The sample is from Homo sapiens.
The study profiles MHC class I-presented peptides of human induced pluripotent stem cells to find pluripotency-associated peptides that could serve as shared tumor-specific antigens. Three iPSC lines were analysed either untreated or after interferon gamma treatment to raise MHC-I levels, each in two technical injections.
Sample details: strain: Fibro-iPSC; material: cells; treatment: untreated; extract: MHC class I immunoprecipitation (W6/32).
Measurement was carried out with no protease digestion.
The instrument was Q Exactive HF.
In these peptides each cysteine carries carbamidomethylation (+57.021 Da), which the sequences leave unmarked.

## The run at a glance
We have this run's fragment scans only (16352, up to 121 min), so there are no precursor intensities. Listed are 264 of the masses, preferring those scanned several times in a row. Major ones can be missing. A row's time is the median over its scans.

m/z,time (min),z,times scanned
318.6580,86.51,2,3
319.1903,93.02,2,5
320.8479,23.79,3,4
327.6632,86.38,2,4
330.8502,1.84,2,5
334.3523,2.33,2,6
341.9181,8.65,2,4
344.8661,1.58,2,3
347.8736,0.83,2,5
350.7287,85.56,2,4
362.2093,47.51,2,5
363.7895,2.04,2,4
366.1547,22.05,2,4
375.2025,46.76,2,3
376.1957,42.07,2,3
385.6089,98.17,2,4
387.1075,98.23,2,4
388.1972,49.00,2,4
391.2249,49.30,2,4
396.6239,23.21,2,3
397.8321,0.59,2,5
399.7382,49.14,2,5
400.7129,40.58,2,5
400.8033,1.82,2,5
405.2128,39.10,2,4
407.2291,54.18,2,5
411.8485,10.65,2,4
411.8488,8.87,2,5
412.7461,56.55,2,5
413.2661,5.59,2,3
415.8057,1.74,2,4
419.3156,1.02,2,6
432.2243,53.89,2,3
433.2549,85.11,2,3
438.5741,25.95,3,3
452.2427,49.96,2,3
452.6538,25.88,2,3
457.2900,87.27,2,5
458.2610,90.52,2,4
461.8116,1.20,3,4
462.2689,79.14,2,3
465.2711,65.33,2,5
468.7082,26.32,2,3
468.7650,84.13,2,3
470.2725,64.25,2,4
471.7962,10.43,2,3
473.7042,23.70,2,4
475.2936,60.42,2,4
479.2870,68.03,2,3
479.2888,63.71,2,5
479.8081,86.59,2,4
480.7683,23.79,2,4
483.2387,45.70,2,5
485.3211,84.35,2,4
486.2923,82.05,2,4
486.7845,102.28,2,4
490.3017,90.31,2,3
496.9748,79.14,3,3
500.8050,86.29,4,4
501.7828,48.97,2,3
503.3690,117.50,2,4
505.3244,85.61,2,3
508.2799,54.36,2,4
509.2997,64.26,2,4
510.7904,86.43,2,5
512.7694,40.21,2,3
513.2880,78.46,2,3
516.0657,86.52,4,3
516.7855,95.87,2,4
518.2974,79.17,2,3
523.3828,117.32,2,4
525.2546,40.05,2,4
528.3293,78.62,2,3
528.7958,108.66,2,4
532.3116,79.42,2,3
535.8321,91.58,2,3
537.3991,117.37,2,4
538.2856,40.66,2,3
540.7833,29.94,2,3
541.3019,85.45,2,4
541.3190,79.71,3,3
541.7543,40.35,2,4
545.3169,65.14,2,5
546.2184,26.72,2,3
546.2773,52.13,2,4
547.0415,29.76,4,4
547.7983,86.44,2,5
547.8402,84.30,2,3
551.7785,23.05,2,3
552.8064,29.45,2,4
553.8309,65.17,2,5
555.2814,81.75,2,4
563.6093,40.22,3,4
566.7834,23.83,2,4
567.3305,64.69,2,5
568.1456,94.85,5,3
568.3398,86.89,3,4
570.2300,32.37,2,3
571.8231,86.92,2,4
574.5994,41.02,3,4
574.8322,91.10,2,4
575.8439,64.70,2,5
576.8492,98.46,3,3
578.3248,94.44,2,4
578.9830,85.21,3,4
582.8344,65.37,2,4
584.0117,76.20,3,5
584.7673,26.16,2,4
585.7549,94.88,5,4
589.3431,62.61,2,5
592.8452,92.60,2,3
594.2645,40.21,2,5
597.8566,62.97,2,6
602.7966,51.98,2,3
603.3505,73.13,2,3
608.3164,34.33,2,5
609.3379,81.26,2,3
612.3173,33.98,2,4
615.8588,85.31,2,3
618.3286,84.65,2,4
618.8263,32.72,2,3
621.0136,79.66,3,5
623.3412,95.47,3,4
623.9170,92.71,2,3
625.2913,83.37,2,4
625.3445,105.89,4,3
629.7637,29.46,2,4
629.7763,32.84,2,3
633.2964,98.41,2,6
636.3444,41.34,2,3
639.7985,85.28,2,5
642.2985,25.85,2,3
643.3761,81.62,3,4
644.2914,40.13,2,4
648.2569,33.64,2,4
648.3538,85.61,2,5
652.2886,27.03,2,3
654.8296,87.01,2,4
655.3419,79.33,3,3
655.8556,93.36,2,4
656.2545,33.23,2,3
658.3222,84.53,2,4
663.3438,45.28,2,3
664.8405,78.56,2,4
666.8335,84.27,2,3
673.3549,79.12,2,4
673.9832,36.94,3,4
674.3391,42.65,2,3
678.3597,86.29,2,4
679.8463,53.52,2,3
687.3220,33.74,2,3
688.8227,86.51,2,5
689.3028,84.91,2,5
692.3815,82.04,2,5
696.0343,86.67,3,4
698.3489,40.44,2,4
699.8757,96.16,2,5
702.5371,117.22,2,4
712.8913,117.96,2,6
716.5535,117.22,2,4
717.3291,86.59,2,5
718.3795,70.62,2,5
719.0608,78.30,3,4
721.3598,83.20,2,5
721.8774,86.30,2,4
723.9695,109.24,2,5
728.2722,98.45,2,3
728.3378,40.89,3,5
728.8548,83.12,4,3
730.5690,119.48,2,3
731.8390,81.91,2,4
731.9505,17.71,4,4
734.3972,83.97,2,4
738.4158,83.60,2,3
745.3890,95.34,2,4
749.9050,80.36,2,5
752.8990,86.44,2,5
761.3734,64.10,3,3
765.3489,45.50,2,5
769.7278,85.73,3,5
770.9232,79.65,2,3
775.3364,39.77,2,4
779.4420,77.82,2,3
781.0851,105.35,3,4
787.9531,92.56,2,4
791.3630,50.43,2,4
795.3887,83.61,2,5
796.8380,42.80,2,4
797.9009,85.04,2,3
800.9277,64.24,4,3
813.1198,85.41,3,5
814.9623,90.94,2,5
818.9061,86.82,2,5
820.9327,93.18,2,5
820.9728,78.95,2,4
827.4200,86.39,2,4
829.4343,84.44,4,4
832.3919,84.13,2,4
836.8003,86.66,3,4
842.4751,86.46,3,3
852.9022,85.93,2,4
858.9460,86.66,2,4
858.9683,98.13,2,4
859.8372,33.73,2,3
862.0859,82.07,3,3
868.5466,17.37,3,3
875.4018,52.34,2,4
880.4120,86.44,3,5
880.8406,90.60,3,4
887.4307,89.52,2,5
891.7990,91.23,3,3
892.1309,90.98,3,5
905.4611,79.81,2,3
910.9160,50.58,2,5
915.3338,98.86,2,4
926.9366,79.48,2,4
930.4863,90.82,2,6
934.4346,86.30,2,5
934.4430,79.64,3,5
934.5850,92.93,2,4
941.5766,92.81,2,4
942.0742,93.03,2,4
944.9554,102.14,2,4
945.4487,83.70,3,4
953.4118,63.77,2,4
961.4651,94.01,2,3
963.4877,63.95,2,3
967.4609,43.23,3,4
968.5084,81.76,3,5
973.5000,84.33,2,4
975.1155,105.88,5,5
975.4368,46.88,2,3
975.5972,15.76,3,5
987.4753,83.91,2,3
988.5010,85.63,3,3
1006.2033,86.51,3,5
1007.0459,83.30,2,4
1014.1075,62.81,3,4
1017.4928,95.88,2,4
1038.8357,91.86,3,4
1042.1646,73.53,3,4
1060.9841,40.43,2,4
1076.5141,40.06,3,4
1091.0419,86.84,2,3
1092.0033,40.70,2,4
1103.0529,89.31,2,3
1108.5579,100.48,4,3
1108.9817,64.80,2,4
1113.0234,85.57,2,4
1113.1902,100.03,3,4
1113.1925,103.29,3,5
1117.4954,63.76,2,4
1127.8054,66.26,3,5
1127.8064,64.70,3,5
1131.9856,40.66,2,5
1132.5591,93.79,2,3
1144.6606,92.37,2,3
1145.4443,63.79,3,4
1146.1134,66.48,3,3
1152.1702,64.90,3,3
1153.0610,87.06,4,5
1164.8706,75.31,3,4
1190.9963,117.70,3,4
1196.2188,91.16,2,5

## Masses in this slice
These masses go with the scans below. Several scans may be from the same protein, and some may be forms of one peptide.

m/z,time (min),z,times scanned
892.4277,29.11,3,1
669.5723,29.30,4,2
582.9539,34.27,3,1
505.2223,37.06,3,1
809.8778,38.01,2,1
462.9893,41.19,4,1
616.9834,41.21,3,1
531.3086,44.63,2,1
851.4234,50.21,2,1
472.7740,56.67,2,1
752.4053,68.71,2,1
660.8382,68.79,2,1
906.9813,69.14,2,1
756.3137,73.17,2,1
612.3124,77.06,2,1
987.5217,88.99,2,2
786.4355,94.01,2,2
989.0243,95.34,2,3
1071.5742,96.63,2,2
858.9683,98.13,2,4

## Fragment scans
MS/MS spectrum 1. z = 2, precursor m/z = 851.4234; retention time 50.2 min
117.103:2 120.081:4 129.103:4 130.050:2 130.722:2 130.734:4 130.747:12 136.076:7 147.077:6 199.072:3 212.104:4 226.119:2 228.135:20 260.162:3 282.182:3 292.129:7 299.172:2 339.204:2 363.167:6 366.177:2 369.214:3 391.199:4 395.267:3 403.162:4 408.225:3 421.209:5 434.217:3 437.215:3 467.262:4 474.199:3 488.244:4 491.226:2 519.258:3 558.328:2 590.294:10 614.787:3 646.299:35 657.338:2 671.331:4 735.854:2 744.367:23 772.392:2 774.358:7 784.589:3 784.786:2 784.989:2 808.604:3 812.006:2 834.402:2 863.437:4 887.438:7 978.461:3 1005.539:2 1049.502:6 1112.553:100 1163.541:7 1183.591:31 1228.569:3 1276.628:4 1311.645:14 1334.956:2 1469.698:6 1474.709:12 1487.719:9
Assignments: 147.077 y1+; 434.217 y3+; 646.299 y5+; 774.358 y6+; 887.438 y7+; 1112.553 y9+; 1183.591 y10+; 1311.645 y11+; 1474.709 y12+; 228.135 b2+; 391.199 b3+; 519.258 b4+; 590.294 b5+; 130.050 y1-NH3+; 226.119 internal PQ; 292.129 internal QY; 339.204 internal PQL; 363.167 internal YQA; 467.262 internal PQLQ; 491.226 internal QYQA; 136.076 Y immonium
Peptide call: VQYQAPQLQPDRMQ, probability 99%
From: RNA-binding protein 38 (RBM38, Q9H0Z9)

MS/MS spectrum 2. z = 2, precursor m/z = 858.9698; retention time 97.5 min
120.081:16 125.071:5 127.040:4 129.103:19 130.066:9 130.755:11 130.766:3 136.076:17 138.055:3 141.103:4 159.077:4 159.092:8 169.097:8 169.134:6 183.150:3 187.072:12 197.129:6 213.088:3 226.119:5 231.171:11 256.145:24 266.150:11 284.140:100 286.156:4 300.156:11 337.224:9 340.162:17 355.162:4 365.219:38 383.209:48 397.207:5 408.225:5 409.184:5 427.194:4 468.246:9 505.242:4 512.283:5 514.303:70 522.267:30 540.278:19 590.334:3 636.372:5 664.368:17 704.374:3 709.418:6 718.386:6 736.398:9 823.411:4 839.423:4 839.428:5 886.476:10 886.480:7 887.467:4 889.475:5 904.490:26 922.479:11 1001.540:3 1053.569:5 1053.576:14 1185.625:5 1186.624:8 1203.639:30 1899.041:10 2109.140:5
Assignments: 231.171 y2+; 514.303 y4+; 1053.576 y10+; 187.072 b2+; 300.156 b3+; 397.207 b4+; 468.246 b5+; 664.368 b7+; 889.475 b10+; 1203.639 b13+; 1185.625 b13-H2O+; 159.077 a2+; 636.372 a7+; 226.119 internal PGA; 266.150 internal PAP; 340.162 internal PGAN; 365.219 internal PAPV; 383.209 internal PWV; 427.194 internal PGANS; 540.278 internal PGANSI; 159.092 W immonium
Peptide call: DALPAPVPGANSIPWVL, probability 99%
From: Sal-like protein 4 (SALL4, Q9UJQ4)

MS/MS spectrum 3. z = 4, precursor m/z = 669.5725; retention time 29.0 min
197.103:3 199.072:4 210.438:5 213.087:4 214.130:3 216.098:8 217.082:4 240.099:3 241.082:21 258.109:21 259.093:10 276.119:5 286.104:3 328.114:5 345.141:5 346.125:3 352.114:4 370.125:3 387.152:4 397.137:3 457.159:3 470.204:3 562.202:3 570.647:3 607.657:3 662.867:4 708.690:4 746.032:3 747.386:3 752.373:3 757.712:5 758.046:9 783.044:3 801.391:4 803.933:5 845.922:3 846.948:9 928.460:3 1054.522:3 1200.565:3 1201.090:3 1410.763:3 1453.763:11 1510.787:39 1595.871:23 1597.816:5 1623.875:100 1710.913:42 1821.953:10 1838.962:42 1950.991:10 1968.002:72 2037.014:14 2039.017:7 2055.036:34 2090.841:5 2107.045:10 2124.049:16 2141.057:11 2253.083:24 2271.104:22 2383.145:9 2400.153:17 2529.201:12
Assignments: 276.119 y2+; 214.130 b2+; 662.867 b11++; 1453.763 b12+; 1510.787 b13+; 1623.875 b14+; 1710.913 b15+; 1838.962 b16+; 1968.002 b17+; 2055.036 b18+; 2271.104 b20+; 757.712 b20+++; 2400.153 b21+; 2529.201 b22+; 258.109 y2-H2O+; 259.093 y2-NH3+; 387.152 y3-H2O+; 197.103 b2-NH3+; 747.386 b13-NH3++; 803.933 b14-NH3++; 846.948 b15-H2O++; 1821.953 b16-NH3+; 1950.991 b17-NH3+; 2037.014 b18-H2O+; 2124.049 b19-H2O+; 2253.083 b20-H2O+; 2383.145 b21-NH3+; 1595.871 a14+; 199.072 internal ES-H2O; 216.098 internal SQ; 217.082 internal ES; 328.114 internal SEE-H2O; 345.141 internal SQE; 346.125 internal SEE; 758.046 b20+++ isotope
Peptide call: GRPKKLEKEEEEGISQESSEEEQ, probability 99%
From: High mobility group protein HMG-I/HMG-Y (HMGA1, P17096)

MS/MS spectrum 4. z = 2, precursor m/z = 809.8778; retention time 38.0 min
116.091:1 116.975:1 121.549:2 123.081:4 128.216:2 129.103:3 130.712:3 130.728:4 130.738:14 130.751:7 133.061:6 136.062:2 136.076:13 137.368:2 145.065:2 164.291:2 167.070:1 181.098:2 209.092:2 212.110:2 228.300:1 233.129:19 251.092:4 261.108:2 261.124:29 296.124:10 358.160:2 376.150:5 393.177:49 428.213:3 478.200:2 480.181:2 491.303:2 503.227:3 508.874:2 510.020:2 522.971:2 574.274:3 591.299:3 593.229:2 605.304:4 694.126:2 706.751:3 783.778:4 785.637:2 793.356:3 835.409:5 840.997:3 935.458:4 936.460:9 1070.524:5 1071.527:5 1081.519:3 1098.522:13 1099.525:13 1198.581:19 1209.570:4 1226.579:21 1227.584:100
Assignments: 133.061 y1+; 296.124 y2+; 393.177 y3+; 605.304 b5+; 935.458 b8+; 1098.522 b9+; 1226.579 b10+; 376.150 y3-NH3+; 503.227 y4-H2O+; 1070.524 a9+; 1198.581 a10+; 136.076 Y immonium; 1071.527 a9+ isotope; 1099.525 b9+ isotope
Peptide call: VYRADTQTYQPYN, probability 99%
From: Enhancer of rudimentary homolog (ERH, P84090)

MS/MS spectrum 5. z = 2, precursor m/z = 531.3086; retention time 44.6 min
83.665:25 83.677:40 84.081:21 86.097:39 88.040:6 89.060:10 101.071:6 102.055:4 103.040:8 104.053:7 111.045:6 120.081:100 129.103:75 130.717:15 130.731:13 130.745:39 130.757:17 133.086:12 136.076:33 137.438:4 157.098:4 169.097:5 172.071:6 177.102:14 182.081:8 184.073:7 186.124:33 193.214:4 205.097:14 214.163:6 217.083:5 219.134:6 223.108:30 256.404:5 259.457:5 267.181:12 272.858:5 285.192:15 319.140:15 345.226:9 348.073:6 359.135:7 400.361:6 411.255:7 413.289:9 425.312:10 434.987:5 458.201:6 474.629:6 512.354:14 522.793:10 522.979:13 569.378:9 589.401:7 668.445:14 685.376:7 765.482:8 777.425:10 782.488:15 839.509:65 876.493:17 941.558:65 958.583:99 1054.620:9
Assignments: 223.108 y2+; 777.425 y8+; 876.493 y9+; 186.124 b2+; 285.192 b3+; 413.289 b4+; 512.354 b5+; 569.378 b6+; 668.445 b7+; 782.488 b8+; 839.509 b9+; 205.097 y2-H2O+; 169.097 b2-NH3+; 267.181 b3-H2O+; 411.255 b9-H2O++; 522.793 parent-NH3++; 319.140 internal NGF; 84.081 K-NH3 immonium; 120.081 F immonium
Peptide call: GKVKVGVNGFG, probability 99%
From: Glyceraldehyde-3-phosphate dehydrogenase (GAPDH, P04406)

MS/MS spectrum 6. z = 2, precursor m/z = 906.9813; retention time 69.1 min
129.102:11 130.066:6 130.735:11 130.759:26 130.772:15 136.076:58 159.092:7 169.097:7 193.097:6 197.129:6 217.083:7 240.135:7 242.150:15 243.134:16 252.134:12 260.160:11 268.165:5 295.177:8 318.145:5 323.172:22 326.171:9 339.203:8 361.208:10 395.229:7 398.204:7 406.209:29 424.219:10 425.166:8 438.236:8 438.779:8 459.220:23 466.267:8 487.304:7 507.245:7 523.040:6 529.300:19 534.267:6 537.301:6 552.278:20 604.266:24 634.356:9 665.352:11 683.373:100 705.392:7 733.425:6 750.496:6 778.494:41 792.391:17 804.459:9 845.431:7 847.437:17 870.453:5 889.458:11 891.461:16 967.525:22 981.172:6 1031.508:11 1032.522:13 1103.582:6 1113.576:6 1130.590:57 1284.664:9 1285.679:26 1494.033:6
Assignments: 260.160 y2+; 361.208 y3+; 529.300 y5+; 683.373 y7+; 197.129 b2+; 268.165 b3+; 339.203 b4+; 537.301 b6+; 634.356 b7+; 733.425 b8+; 804.459 b9+; 967.525 b10+; 1130.590 b11+; 1284.664 b13+; 242.150 y2-H2O+; 243.134 y2-NH3+; 240.135 internal PAA; 252.134 internal PGP; 318.145 internal YPG; 323.172 internal PGPA; 395.229 internal PTPV; 398.204 internal PATQ; 424.219 internal PGPAT; 438.236 internal PAAPT; 466.267 internal PTPVA; 552.278 internal PGPATQ; 136.076 Y immonium
Peptide call: VPAAPTPVAYYPGPATQL, probability 99%
From: Epithelial splicing regulatory protein 2 (ESRP2, Q9H6T0)

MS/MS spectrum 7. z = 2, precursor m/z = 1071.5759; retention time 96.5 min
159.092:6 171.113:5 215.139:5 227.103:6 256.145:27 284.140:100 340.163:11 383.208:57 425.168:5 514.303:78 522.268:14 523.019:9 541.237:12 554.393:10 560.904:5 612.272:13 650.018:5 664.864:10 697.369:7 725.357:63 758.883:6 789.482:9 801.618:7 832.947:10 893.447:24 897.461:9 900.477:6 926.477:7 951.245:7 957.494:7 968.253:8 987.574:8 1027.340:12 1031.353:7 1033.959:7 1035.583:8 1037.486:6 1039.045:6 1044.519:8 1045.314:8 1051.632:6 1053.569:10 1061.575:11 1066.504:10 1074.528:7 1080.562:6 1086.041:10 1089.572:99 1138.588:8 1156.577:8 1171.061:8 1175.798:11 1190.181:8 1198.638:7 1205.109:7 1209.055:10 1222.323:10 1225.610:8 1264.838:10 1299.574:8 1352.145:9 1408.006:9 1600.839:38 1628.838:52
Compared with scan 2, the neutral mass is about 425.21 Da heavier. Recurring here: that scan's y4+ and y10+. Shifted by that mass: scan 2's b2+ to 612.272 (b6+ here), b3+ to 725.357 (b7+ here), b5+ to 893.447 (b9+ here), b7+ to 1089.572 (b11+ here), b13+ to 1628.838 (b17+ here).
Assignments: 514.303 y4+; 1053.569 y10+; 541.237 b5+; 612.272 b6+; 725.357 b7+; 893.447 b9+; 1089.572 b11+; 1628.838 b17+; 1061.575 a11+; 1600.839 a17+; 340.163 internal PGAN; 383.208 internal PWV; 159.092 W immonium
Peptide call: (-17.03)-QRSADALPAPVPGANSIPWVL, probability 90%
From: Sal-like protein 4 (SALL4, Q9UJQ4)

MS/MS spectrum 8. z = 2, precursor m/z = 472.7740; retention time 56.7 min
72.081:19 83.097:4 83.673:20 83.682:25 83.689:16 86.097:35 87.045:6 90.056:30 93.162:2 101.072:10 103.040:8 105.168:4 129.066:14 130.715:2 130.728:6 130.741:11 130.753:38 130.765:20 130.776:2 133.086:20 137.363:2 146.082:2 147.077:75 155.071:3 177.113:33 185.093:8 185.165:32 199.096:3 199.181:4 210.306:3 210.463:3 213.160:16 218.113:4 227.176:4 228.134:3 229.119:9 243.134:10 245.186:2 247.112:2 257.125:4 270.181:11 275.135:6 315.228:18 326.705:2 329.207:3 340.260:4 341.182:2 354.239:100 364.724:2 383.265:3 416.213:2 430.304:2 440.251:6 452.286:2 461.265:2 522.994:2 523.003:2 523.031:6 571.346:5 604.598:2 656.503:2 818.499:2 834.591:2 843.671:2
Assignments: 90.056 y1+; 147.077 y2+; 218.113 y3+; 275.135 y4+; 213.160 b2+; 270.181 b3+; 383.265 b4+; 571.346 b6+; 129.066 y2-H2O+; 257.125 y4-H2O+; 452.286 b5-H2O+; 185.165 a2+; 228.134 internal VGA; 72.081 V immonium; 86.097 L/I immonium
Peptide call: IVGLSTVGAGA, probability 98%
From: Apoptosis-inducing factor 1, mitochondrial (AIFM1, O95831)

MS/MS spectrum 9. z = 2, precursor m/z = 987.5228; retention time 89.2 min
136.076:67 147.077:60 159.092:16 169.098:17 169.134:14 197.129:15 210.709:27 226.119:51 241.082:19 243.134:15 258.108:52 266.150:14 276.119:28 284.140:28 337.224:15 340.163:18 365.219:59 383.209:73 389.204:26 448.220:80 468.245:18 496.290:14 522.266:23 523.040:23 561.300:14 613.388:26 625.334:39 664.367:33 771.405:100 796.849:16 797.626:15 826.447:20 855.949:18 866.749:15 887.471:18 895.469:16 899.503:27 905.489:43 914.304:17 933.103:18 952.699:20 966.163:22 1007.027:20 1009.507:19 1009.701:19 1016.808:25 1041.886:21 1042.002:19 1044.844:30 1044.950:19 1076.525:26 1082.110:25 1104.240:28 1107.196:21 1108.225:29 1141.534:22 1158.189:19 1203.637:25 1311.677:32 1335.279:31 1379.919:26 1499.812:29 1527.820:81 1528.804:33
Against scan 2, this peptide measures about 257.11 Da heavier. The peaks in common include that scan's b5+, b7+ and b13+. Shifted by that mass: that scan's y4+ to 771.405 (y6+ here).
Assignments: 147.077 y1+; 276.119 y2+; 389.204 y3+; 771.405 y6+; 468.245 b5+; 664.367 b7+; 1203.637 b13+; 258.108 y2-H2O+; 159.092 W immonium
Peptide call: DALPAPVPGANSIPWVLEQ, probability 90%
From: Sal-like protein 4 (SALL4, Q9UJQ4)

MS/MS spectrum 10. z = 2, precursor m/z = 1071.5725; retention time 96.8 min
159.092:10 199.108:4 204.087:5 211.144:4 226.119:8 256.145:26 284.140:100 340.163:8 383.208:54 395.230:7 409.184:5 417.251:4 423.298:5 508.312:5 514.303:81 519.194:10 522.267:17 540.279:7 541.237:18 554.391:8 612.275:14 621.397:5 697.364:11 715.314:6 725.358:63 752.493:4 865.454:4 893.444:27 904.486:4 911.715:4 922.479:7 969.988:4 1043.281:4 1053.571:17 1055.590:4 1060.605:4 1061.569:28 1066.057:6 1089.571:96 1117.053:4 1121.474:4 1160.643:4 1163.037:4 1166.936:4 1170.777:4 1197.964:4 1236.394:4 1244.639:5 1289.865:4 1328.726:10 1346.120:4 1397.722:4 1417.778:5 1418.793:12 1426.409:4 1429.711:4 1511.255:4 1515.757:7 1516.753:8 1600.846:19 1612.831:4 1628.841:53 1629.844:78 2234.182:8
Same precursor as scan 7 and at about the same time. Recurring here: scan 7's b5+, b6+, b7+, b9+, b11+, b17+, y4+ and y10+.
Assignments: 417.251 y3+; 514.303 y4+; 1053.571 y10+; 1417.778 y14+; 541.237 b5+; 612.275 b6+; 725.358 b7+; 893.444 b9+; 1089.571 b11+; 1515.757 b16+; 1628.841 b17+; 409.184 b4-NH3+; 697.364 a7+; 865.454 a9+; 1061.569 a11+; 1600.846 a17+; 211.144 internal LP; 226.119 internal PGA; 256.145 internal PW-CO; 284.140 internal PW; 340.163 internal PGAN; 383.208 internal PWV; 540.279 internal PGANSI; 159.092 W immonium; 1516.753 b16+ isotope; 1629.844 b17+ isotope
Peptide call: (-17.03)-QRSADALPAPVPGANSIPWVL, probability 90%
From: Sal-like protein 4 (SALL4, Q9UJQ4)

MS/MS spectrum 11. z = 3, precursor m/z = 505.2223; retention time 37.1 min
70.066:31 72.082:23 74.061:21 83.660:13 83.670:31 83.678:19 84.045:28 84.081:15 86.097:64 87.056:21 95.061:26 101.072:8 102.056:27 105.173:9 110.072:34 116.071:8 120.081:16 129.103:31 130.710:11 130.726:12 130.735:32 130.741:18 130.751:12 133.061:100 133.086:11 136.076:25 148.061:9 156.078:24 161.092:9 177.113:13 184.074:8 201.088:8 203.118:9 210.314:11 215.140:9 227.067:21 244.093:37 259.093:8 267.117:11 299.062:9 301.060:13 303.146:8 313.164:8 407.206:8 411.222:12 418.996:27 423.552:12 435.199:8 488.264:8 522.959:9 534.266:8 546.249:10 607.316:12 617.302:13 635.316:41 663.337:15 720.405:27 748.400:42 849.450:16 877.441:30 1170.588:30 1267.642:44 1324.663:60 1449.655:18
Assignments: 156.078 y1+; 303.146 y2+; 488.264 y4+; 313.164 y5++; 407.206 y7++; 546.249 y9++; 267.117 a2+; 74.061 T immonium; 84.045 Q-NH3 immonium; 84.081 K-NH3 immonium; 101.072 Q immonium; 110.072 H immonium; 120.081 F immonium; 136.076 Y immonium
Peptide call: M(+15.99)FQYDSTHGKFH, probability 90%
From: Glyceraldehyde-3-phosphate dehydrogenase (GAPDH, P04406)

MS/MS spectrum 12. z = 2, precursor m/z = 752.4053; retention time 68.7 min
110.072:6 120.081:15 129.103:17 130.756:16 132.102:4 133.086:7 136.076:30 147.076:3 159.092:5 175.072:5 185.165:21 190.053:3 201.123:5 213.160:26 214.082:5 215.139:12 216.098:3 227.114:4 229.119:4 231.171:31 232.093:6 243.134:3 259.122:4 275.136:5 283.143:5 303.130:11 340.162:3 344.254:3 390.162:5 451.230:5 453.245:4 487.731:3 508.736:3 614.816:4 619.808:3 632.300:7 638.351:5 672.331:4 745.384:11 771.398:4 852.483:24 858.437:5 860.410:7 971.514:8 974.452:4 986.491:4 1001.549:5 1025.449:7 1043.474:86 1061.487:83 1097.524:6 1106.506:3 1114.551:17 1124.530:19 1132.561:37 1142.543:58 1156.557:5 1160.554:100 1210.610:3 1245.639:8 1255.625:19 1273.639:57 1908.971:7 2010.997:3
Assignments: 132.102 y1+; 231.171 y2+; 344.254 y3+; 175.072 b2+; 232.093 b3+; 303.130 b4+; 390.162 b5+; 632.300 b8+; 745.384 b9+; 860.410 b10+; 974.452 b11+; 487.731 b11++; 1061.487 b12+; 1160.554 b13+; 1273.639 b14+; 213.160 y2-H2O+; 214.082 b3-H2O+; 1043.474 b12-H2O+; 1142.543 b13-H2O+; 1255.625 b14-H2O+; 147.076 a2+; 275.136 a4+; 1132.561 a13+; 1245.639 a14+; 201.123 internal ID-CO; 216.098 internal SGA; 229.119 internal ID
Peptide call: SSGASGGKIDNSVLVL, probability 99%
From: Apoptosis-inducing factor 1, mitochondrial (AIFM1, O95831)

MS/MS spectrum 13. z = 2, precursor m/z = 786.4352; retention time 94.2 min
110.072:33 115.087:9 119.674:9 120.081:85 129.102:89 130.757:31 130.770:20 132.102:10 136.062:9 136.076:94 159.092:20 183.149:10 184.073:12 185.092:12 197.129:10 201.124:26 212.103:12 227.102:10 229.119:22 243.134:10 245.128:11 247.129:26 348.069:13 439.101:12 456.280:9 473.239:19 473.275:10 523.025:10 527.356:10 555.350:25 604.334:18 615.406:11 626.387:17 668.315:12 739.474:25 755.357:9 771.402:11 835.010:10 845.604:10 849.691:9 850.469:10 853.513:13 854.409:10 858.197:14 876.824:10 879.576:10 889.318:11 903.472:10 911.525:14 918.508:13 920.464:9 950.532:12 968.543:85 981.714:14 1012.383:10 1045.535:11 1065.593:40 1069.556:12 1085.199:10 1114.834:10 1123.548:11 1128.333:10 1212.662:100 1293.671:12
Assignments: 132.102 y1+; 247.129 y2+; 604.334 y5+; 456.280 b4+; 555.350 b5+; 626.387 b6+; 739.474 b7+; 853.513 b8+; 968.543 b9+; 1065.593 b10+; 1212.662 b11+; 229.119 y2-H2O+; 950.532 b9-H2O+; 527.356 a5+; 473.239 internal DPFI; 120.081 F immonium
Peptide call: KVDIVAINDPFIDL, probability 99%
From: Glyceraldehyde-3-phosphate dehydrogenase (GAPDH, P04406)

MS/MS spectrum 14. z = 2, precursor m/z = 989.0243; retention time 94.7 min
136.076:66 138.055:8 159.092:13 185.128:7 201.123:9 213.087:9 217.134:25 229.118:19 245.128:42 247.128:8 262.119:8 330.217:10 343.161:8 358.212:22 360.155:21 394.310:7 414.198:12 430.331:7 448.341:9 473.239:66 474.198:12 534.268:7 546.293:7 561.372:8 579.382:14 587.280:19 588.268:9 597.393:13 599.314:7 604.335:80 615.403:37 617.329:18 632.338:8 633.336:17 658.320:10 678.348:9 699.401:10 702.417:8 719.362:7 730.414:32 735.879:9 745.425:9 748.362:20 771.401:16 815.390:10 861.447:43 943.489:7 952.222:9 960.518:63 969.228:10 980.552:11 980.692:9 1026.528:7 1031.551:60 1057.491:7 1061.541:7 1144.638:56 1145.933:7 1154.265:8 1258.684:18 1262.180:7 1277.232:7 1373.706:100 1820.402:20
Against scan 13, this peptide measures about 405.18 Da heavier. Shared peaks include that scan's y2+ and y5+. Moved by the same mass: scan 13's b4+ to 861.447 (b8+ here), b5+ to 960.518 (b9+ here), b6+ to 1031.551 (b10+ here), b7+ to 1144.638 (b11+ here), b8+ to 1258.684 (b12+ here).
Assignments: 247.128 y2+; 604.335 y5+; 719.362 y6+; 262.119 b2+; 534.268 b5+; 633.336 b6+; 748.362 b7+; 861.447 b8+; 960.518 b9+; 1031.551 b10+; 1144.638 b11+; 1258.684 b12+; 1373.706 b13+; 735.879 b14++; 229.118 y2-H2O+; 815.390 y7-H2O+; 943.489 b9-NH3+; 678.348 b13-H2O++; 185.128 internal AI; 213.087 internal DP; 217.134 internal PF-CO; 245.128 internal PF; 343.161 internal IND; 358.212 internal PFI; 360.155 internal DPF; 414.198 internal AIND; 473.239 internal DPFI; 474.198 internal NDPF
Peptide call: FNSGKVDIVAINDPFIDL, probability 99%
From: Glyceraldehyde-3-phosphate dehydrogenase (GAPDH, P04406)

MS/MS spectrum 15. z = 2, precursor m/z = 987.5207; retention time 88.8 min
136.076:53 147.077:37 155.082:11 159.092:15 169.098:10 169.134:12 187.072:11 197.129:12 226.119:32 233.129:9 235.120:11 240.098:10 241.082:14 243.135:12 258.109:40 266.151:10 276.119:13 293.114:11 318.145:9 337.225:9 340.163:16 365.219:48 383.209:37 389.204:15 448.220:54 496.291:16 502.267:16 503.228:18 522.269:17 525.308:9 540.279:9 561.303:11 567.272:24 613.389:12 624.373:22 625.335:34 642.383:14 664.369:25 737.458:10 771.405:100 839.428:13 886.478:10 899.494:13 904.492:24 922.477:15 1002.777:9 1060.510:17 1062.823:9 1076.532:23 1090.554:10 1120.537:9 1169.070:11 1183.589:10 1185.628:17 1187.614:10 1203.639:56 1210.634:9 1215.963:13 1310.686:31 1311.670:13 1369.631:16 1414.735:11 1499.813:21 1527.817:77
Same precursor as scan 9 and at about the same time. Shared peaks include scan 9's b7+, b13+, y1+, y2+, y3+ and y6+.
Assignments: 147.077 y1+; 276.119 y2+; 389.204 y3+; 771.405 y6+; 1310.686 y12+; 187.072 b2+; 664.369 b7+; 1090.554 b12+; 1203.639 b13+; 258.109 y2-H2O+; 1185.628 b13-H2O+; 226.119 internal PGA; 266.151 internal PAP; 340.163 internal PGAN; 365.219 internal PAPV; 383.209 internal PWV; 496.291 internal IPWV; 540.279 internal PGANSI; 625.335 internal PWVLE; 159.092 W immonium
Peptide call: DALPAPVPGANSIPWVLEQ, probability 90%
From: Sal-like protein 4 (SALL4, Q9UJQ4)

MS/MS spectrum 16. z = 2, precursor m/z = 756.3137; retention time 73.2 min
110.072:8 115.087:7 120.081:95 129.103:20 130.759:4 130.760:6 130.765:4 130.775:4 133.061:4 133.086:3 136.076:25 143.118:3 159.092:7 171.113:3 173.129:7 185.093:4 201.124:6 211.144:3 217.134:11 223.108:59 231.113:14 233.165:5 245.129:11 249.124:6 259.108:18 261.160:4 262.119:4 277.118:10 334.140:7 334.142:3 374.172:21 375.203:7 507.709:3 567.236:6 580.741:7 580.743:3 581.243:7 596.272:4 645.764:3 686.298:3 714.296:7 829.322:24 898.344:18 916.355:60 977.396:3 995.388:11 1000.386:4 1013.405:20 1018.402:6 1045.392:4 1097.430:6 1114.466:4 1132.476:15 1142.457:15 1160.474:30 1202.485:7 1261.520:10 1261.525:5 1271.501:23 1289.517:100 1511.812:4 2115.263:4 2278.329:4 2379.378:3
Assignments: 223.108 y2+; 596.272 y5+; 714.296 b9+; 829.322 b10+; 916.355 b11+; 1013.405 b12+; 1160.474 b13+; 580.741 b13++; 1289.517 b14+; 334.140 y3-H2O+; 898.344 b11-H2O+; 995.388 b12-H2O+; 1142.457 b13-H2O+; 1271.501 b14-H2O+; 686.298 a9+; 1132.476 a13+; 1261.525 a14+; 185.093 internal SP; 217.134 internal PF-CO; 245.129 internal PF; 249.124 internal FE-CO; 259.108 internal FE-H2O; 277.118 internal FE; 374.172 internal PFE; 110.072 H immonium; 120.081 F immonium; 581.243 b13++ isotope
Peptide call: GGGGGGSHFDSPFEFG, probability 90%
From: DnaJ homolog subfamily B member 6 (DNAJB6, O75190)

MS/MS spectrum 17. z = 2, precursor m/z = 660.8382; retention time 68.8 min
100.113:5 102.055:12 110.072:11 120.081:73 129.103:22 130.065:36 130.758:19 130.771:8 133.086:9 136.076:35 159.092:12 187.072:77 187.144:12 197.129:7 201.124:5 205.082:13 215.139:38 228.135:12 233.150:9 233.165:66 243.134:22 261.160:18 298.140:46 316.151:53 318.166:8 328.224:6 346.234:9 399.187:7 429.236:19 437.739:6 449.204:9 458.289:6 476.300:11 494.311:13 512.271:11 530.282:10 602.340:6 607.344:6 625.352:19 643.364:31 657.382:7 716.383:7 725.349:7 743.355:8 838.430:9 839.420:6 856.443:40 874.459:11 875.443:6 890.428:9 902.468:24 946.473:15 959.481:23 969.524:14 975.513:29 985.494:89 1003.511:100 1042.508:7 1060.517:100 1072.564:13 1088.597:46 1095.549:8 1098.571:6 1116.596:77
Assignments: 205.082 y2+; 318.166 y3+; 875.443 y7+; 946.473 y8+; 1060.517 y9+; 261.160 b2+; 602.340 b5+; 716.383 b6+; 902.468 b7+; 1003.511 b8+; 1116.596 b9+; 187.072 y2-H2O+; 1042.508 y9-H2O+; 985.494 b8-H2O+; 233.165 a2+; 975.513 a8+; 1088.597 a9+; 187.144 internal TL-CO; 197.129 internal TL-H2O; 215.139 internal TL; 228.135 internal IN; 243.134 internal LE; 102.055 E immonium; 120.081 F immonium; 159.092 W immonium
Peptide call: FINARNWTLEG, probability 99%
From: Phosphoribosylformylglycinamidine synthase (PFAS, O15067)

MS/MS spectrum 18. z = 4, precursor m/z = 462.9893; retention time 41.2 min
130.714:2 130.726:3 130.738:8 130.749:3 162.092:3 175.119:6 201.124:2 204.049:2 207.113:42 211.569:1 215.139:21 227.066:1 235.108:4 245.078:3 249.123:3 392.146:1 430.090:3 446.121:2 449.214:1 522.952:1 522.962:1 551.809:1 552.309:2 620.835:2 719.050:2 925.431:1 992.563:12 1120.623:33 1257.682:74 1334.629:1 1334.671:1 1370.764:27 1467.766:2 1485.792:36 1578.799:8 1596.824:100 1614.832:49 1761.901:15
Assignments: 175.119 y1+; 992.563 y7+; 1120.623 y8+; 1257.682 y9+; 1370.764 y10+; 1485.792 y11+; 1614.832 y12+; 1761.901 y13+; 235.108 b2+; 551.809 y8-H2O++; 620.835 y9-NH3++; 1596.824 y12-H2O+; 207.113 a2+; 227.066 internal ED-H2O; 245.078 internal ED; 392.146 internal FED; 449.214 internal YRE
Peptide call: SFEDIHQYREQIKR, probability 99%
From: GTPase HRas (HRAS, P01112)

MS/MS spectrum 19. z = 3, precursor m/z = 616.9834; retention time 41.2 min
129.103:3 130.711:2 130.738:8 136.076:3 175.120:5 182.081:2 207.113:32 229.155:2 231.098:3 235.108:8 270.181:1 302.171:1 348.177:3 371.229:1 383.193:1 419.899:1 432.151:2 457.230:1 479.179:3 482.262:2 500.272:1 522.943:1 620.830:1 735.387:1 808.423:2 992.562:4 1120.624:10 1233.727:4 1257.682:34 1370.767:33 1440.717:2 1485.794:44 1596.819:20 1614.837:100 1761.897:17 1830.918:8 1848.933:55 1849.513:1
The same neutral mass as scan 18, at another charge and at about the same time. Recurring here: that scan's y1+, y7+, y8+, y9+, y10+, y11+, y12+ and y13+.
Assignments: 175.120 y1+; 992.562 y7+; 1120.624 y8+; 1257.682 y9+; 1370.767 y10+; 1485.794 y11+; 1614.837 y12+; 1761.897 y13+; 235.108 b2+; 479.179 b4+; 620.830 y9-NH3++; 1596.819 y12-H2O+; 207.113 a2+; 1848.933 parent+; 136.076 Y immonium
Peptide call: SFEDIHQYREQIKR, probability 99%
From: GTPase HRas (HRAS, P01112)

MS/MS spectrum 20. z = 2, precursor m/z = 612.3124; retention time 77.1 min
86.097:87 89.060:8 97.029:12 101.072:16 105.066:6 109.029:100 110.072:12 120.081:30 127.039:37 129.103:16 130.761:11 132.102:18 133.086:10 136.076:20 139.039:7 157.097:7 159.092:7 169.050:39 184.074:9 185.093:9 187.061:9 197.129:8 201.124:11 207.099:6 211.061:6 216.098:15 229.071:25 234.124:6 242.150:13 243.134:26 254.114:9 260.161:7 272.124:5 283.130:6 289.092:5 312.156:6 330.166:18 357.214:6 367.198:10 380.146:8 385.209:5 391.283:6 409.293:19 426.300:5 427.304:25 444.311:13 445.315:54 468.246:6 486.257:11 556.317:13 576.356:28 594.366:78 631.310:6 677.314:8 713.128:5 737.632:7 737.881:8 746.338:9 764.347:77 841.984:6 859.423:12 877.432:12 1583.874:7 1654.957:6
Assignments: 132.102 y1+; 260.161 y2+; 185.093 b2+; 272.124 b3+; 385.209 b4+; 486.257 b5+; 764.347 b7+; 877.432 b8+; 242.150 y2-H2O+; 243.134 y2-NH3+; 330.166 y3-NH3+; 254.114 b3-H2O+; 367.198 b4-H2O+; 468.246 b5-H2O+; 631.310 b6-H2O+; 746.338 b7-H2O+; 859.423 b8-H2O+; 157.097 a2+; 357.214 a4+; 380.146 internal TYD; 677.314 internal PSITYD; 86.097 L/I immonium; 101.072 Q immonium; 136.076 Y immonium
Peptide call: SPSITYDISQL, probability 99%
From: Enhancer of rudimentary homolog (ERH, P84090)

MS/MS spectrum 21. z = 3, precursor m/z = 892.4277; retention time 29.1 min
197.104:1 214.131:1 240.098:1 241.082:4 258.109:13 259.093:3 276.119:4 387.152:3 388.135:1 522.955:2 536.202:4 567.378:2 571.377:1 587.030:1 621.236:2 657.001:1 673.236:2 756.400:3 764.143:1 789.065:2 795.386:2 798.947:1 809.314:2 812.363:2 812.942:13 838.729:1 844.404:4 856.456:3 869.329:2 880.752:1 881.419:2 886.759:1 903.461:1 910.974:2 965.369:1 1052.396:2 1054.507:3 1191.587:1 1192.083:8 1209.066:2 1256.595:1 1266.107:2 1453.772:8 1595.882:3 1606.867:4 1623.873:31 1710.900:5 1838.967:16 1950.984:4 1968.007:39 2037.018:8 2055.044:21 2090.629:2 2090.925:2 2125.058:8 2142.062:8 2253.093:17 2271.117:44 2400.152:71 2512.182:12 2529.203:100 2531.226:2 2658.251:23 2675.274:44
Same neutral mass as scan 3, in a different charge state and at about the same time. Recurring here: that scan's b15+, b16+, b17+, b18+, b20+, b21+, b22+ and y2+.
Assignments: 276.119 y2+; 621.236 y5+; 965.369 y8+; 1052.396 y9+; 214.131 b2+; 567.378 b5+; 1453.772 b12+; 1623.873 b14+; 1710.900 b15+; 1838.967 b16+; 1968.007 b17+; 2055.044 b18+; 2142.062 b19+; 2271.117 b20+; 2400.152 b21+; 2529.203 b22+; 258.109 y2-H2O+; 259.093 y2-NH3+; 387.152 y3-H2O+; 388.135 y3-NH3+; 197.104 b2-NH3+; 910.974 b16-H2O++; 1950.984 b17-NH3+; 2037.018 b18-H2O+; 2125.058 b19-NH3+; 2253.093 b20-H2O+; 1191.587 b21-H2O++; 1192.083 b21-NH3++; 2512.182 b22-NH3+; 1256.595 b22-NH3++; 1595.882 a14+; 886.759 parent-NH3+++; 2675.274 parent+
Peptide call: GRPKKLEKEEEEGISQESSEEEQ, probability 99%
From: High mobility group protein HMG-I/HMG-Y (HMGA1, P17096)

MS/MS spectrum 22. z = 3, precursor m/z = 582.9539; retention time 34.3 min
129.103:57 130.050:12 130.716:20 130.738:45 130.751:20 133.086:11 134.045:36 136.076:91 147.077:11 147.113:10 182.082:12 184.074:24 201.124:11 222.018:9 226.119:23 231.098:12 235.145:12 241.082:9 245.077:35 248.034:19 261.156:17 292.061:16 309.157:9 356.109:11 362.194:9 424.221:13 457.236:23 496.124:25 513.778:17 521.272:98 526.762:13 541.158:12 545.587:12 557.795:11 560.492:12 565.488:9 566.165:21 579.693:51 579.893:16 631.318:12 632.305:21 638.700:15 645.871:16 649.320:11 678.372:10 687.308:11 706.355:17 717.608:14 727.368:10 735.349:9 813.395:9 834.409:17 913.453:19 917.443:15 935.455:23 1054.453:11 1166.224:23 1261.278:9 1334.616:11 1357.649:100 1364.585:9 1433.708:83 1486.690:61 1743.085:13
Compared with scan 4, this peptide measures about 128.10 Da heavier. Recurring here: that scan's b8+. Shifted by that mass: scan 4's y1+ to 261.156 (y2+ here), y2+ to 424.221 (y3+ here), y3+ to 521.272 (y4+ here).
Assignments: 147.113 y1+; 261.156 y2+; 424.221 y3+; 521.272 y4+; 649.320 y5+; 913.453 y7+; 706.355 b6+; 834.409 b7+; 935.455 b8+; 1486.690 b12+; 129.103 y1-H2O+; 632.305 y5-NH3+; 917.443 b8-H2O+; 735.349 b12-NH3++; 235.145 a2+; 136.076 Y immonium
Peptide call: VYRADTQTYQPYNK, probability 99%
From: Enhancer of rudimentary homolog (ERH, P84090)

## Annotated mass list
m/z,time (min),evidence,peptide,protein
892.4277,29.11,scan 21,GRPKKLEKEEEEGISQESSEEEQ,HMGA1
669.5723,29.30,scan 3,GRPKKLEKEEEEGISQESSEEEQ,HMGA1
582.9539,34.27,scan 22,VYRADTQTYQPYNK,ERH
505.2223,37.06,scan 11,M(+15.99)FQYDSTHGKFH,GAPDH
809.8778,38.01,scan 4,VYRADTQTYQPYN,ERH
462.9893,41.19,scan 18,SFEDIHQYREQIKR,HRAS
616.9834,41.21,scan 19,SFEDIHQYREQIKR,HRAS
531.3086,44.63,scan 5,GKVKVGVNGFG,GAPDH
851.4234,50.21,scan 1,VQYQAPQLQPDRMQ,RBM38
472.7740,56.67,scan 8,IVGLSTVGAGA,AIFM1
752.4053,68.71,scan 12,SSGASGGKIDNSVLVL,AIFM1
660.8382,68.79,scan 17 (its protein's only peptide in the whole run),FINARNWTLEG,PFAS (rests on one peptide)
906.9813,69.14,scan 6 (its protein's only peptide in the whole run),VPAAPTPVAYYPGPATQL,ESRP2 (rests on one peptide)
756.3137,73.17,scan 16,GGGGGGSHFDSPFEFG,DNAJB6
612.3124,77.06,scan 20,SPSITYDISQL,ERH
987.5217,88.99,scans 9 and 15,DALPAPVPGANSIPWVLEQ,SALL4
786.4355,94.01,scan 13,KVDIVAINDPFIDL,GAPDH
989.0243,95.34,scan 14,FNSGKVDIVAINDPFIDL,GAPDH
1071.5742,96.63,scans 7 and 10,(-17.03)-QRSADALPAPVPGANSIPWVL,SALL4
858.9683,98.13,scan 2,DALPAPVPGANSIPWVL,SALL4

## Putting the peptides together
- Scans 2, 7, 9, 10 and 15: 3 peptides of Sal-like protein 4 (SALL4, Q9UJQ4). These scans cover residues 195-217 of its 1053 residues.
- Scans 4, 20 and 22: 3 peptides of Enhancer of rudimentary homolog (ERH, P84090). These scans cover residues 47-57 and 71-84 of its 104 residues.
- Scans 5, 11, 13 and 14: 4 peptides of Glyceraldehyde-3-phosphate dehydrogenase (GAPDH, P04406). These scans cover residues 2-12, 23-40 and 46-57 of its 335 residues.
- Scans 8 and 12: 2 peptides of Apoptosis-inducing factor 1, mitochondrial (AIFM1, O95831). These scans cover residues 56-82 of its 613 residues.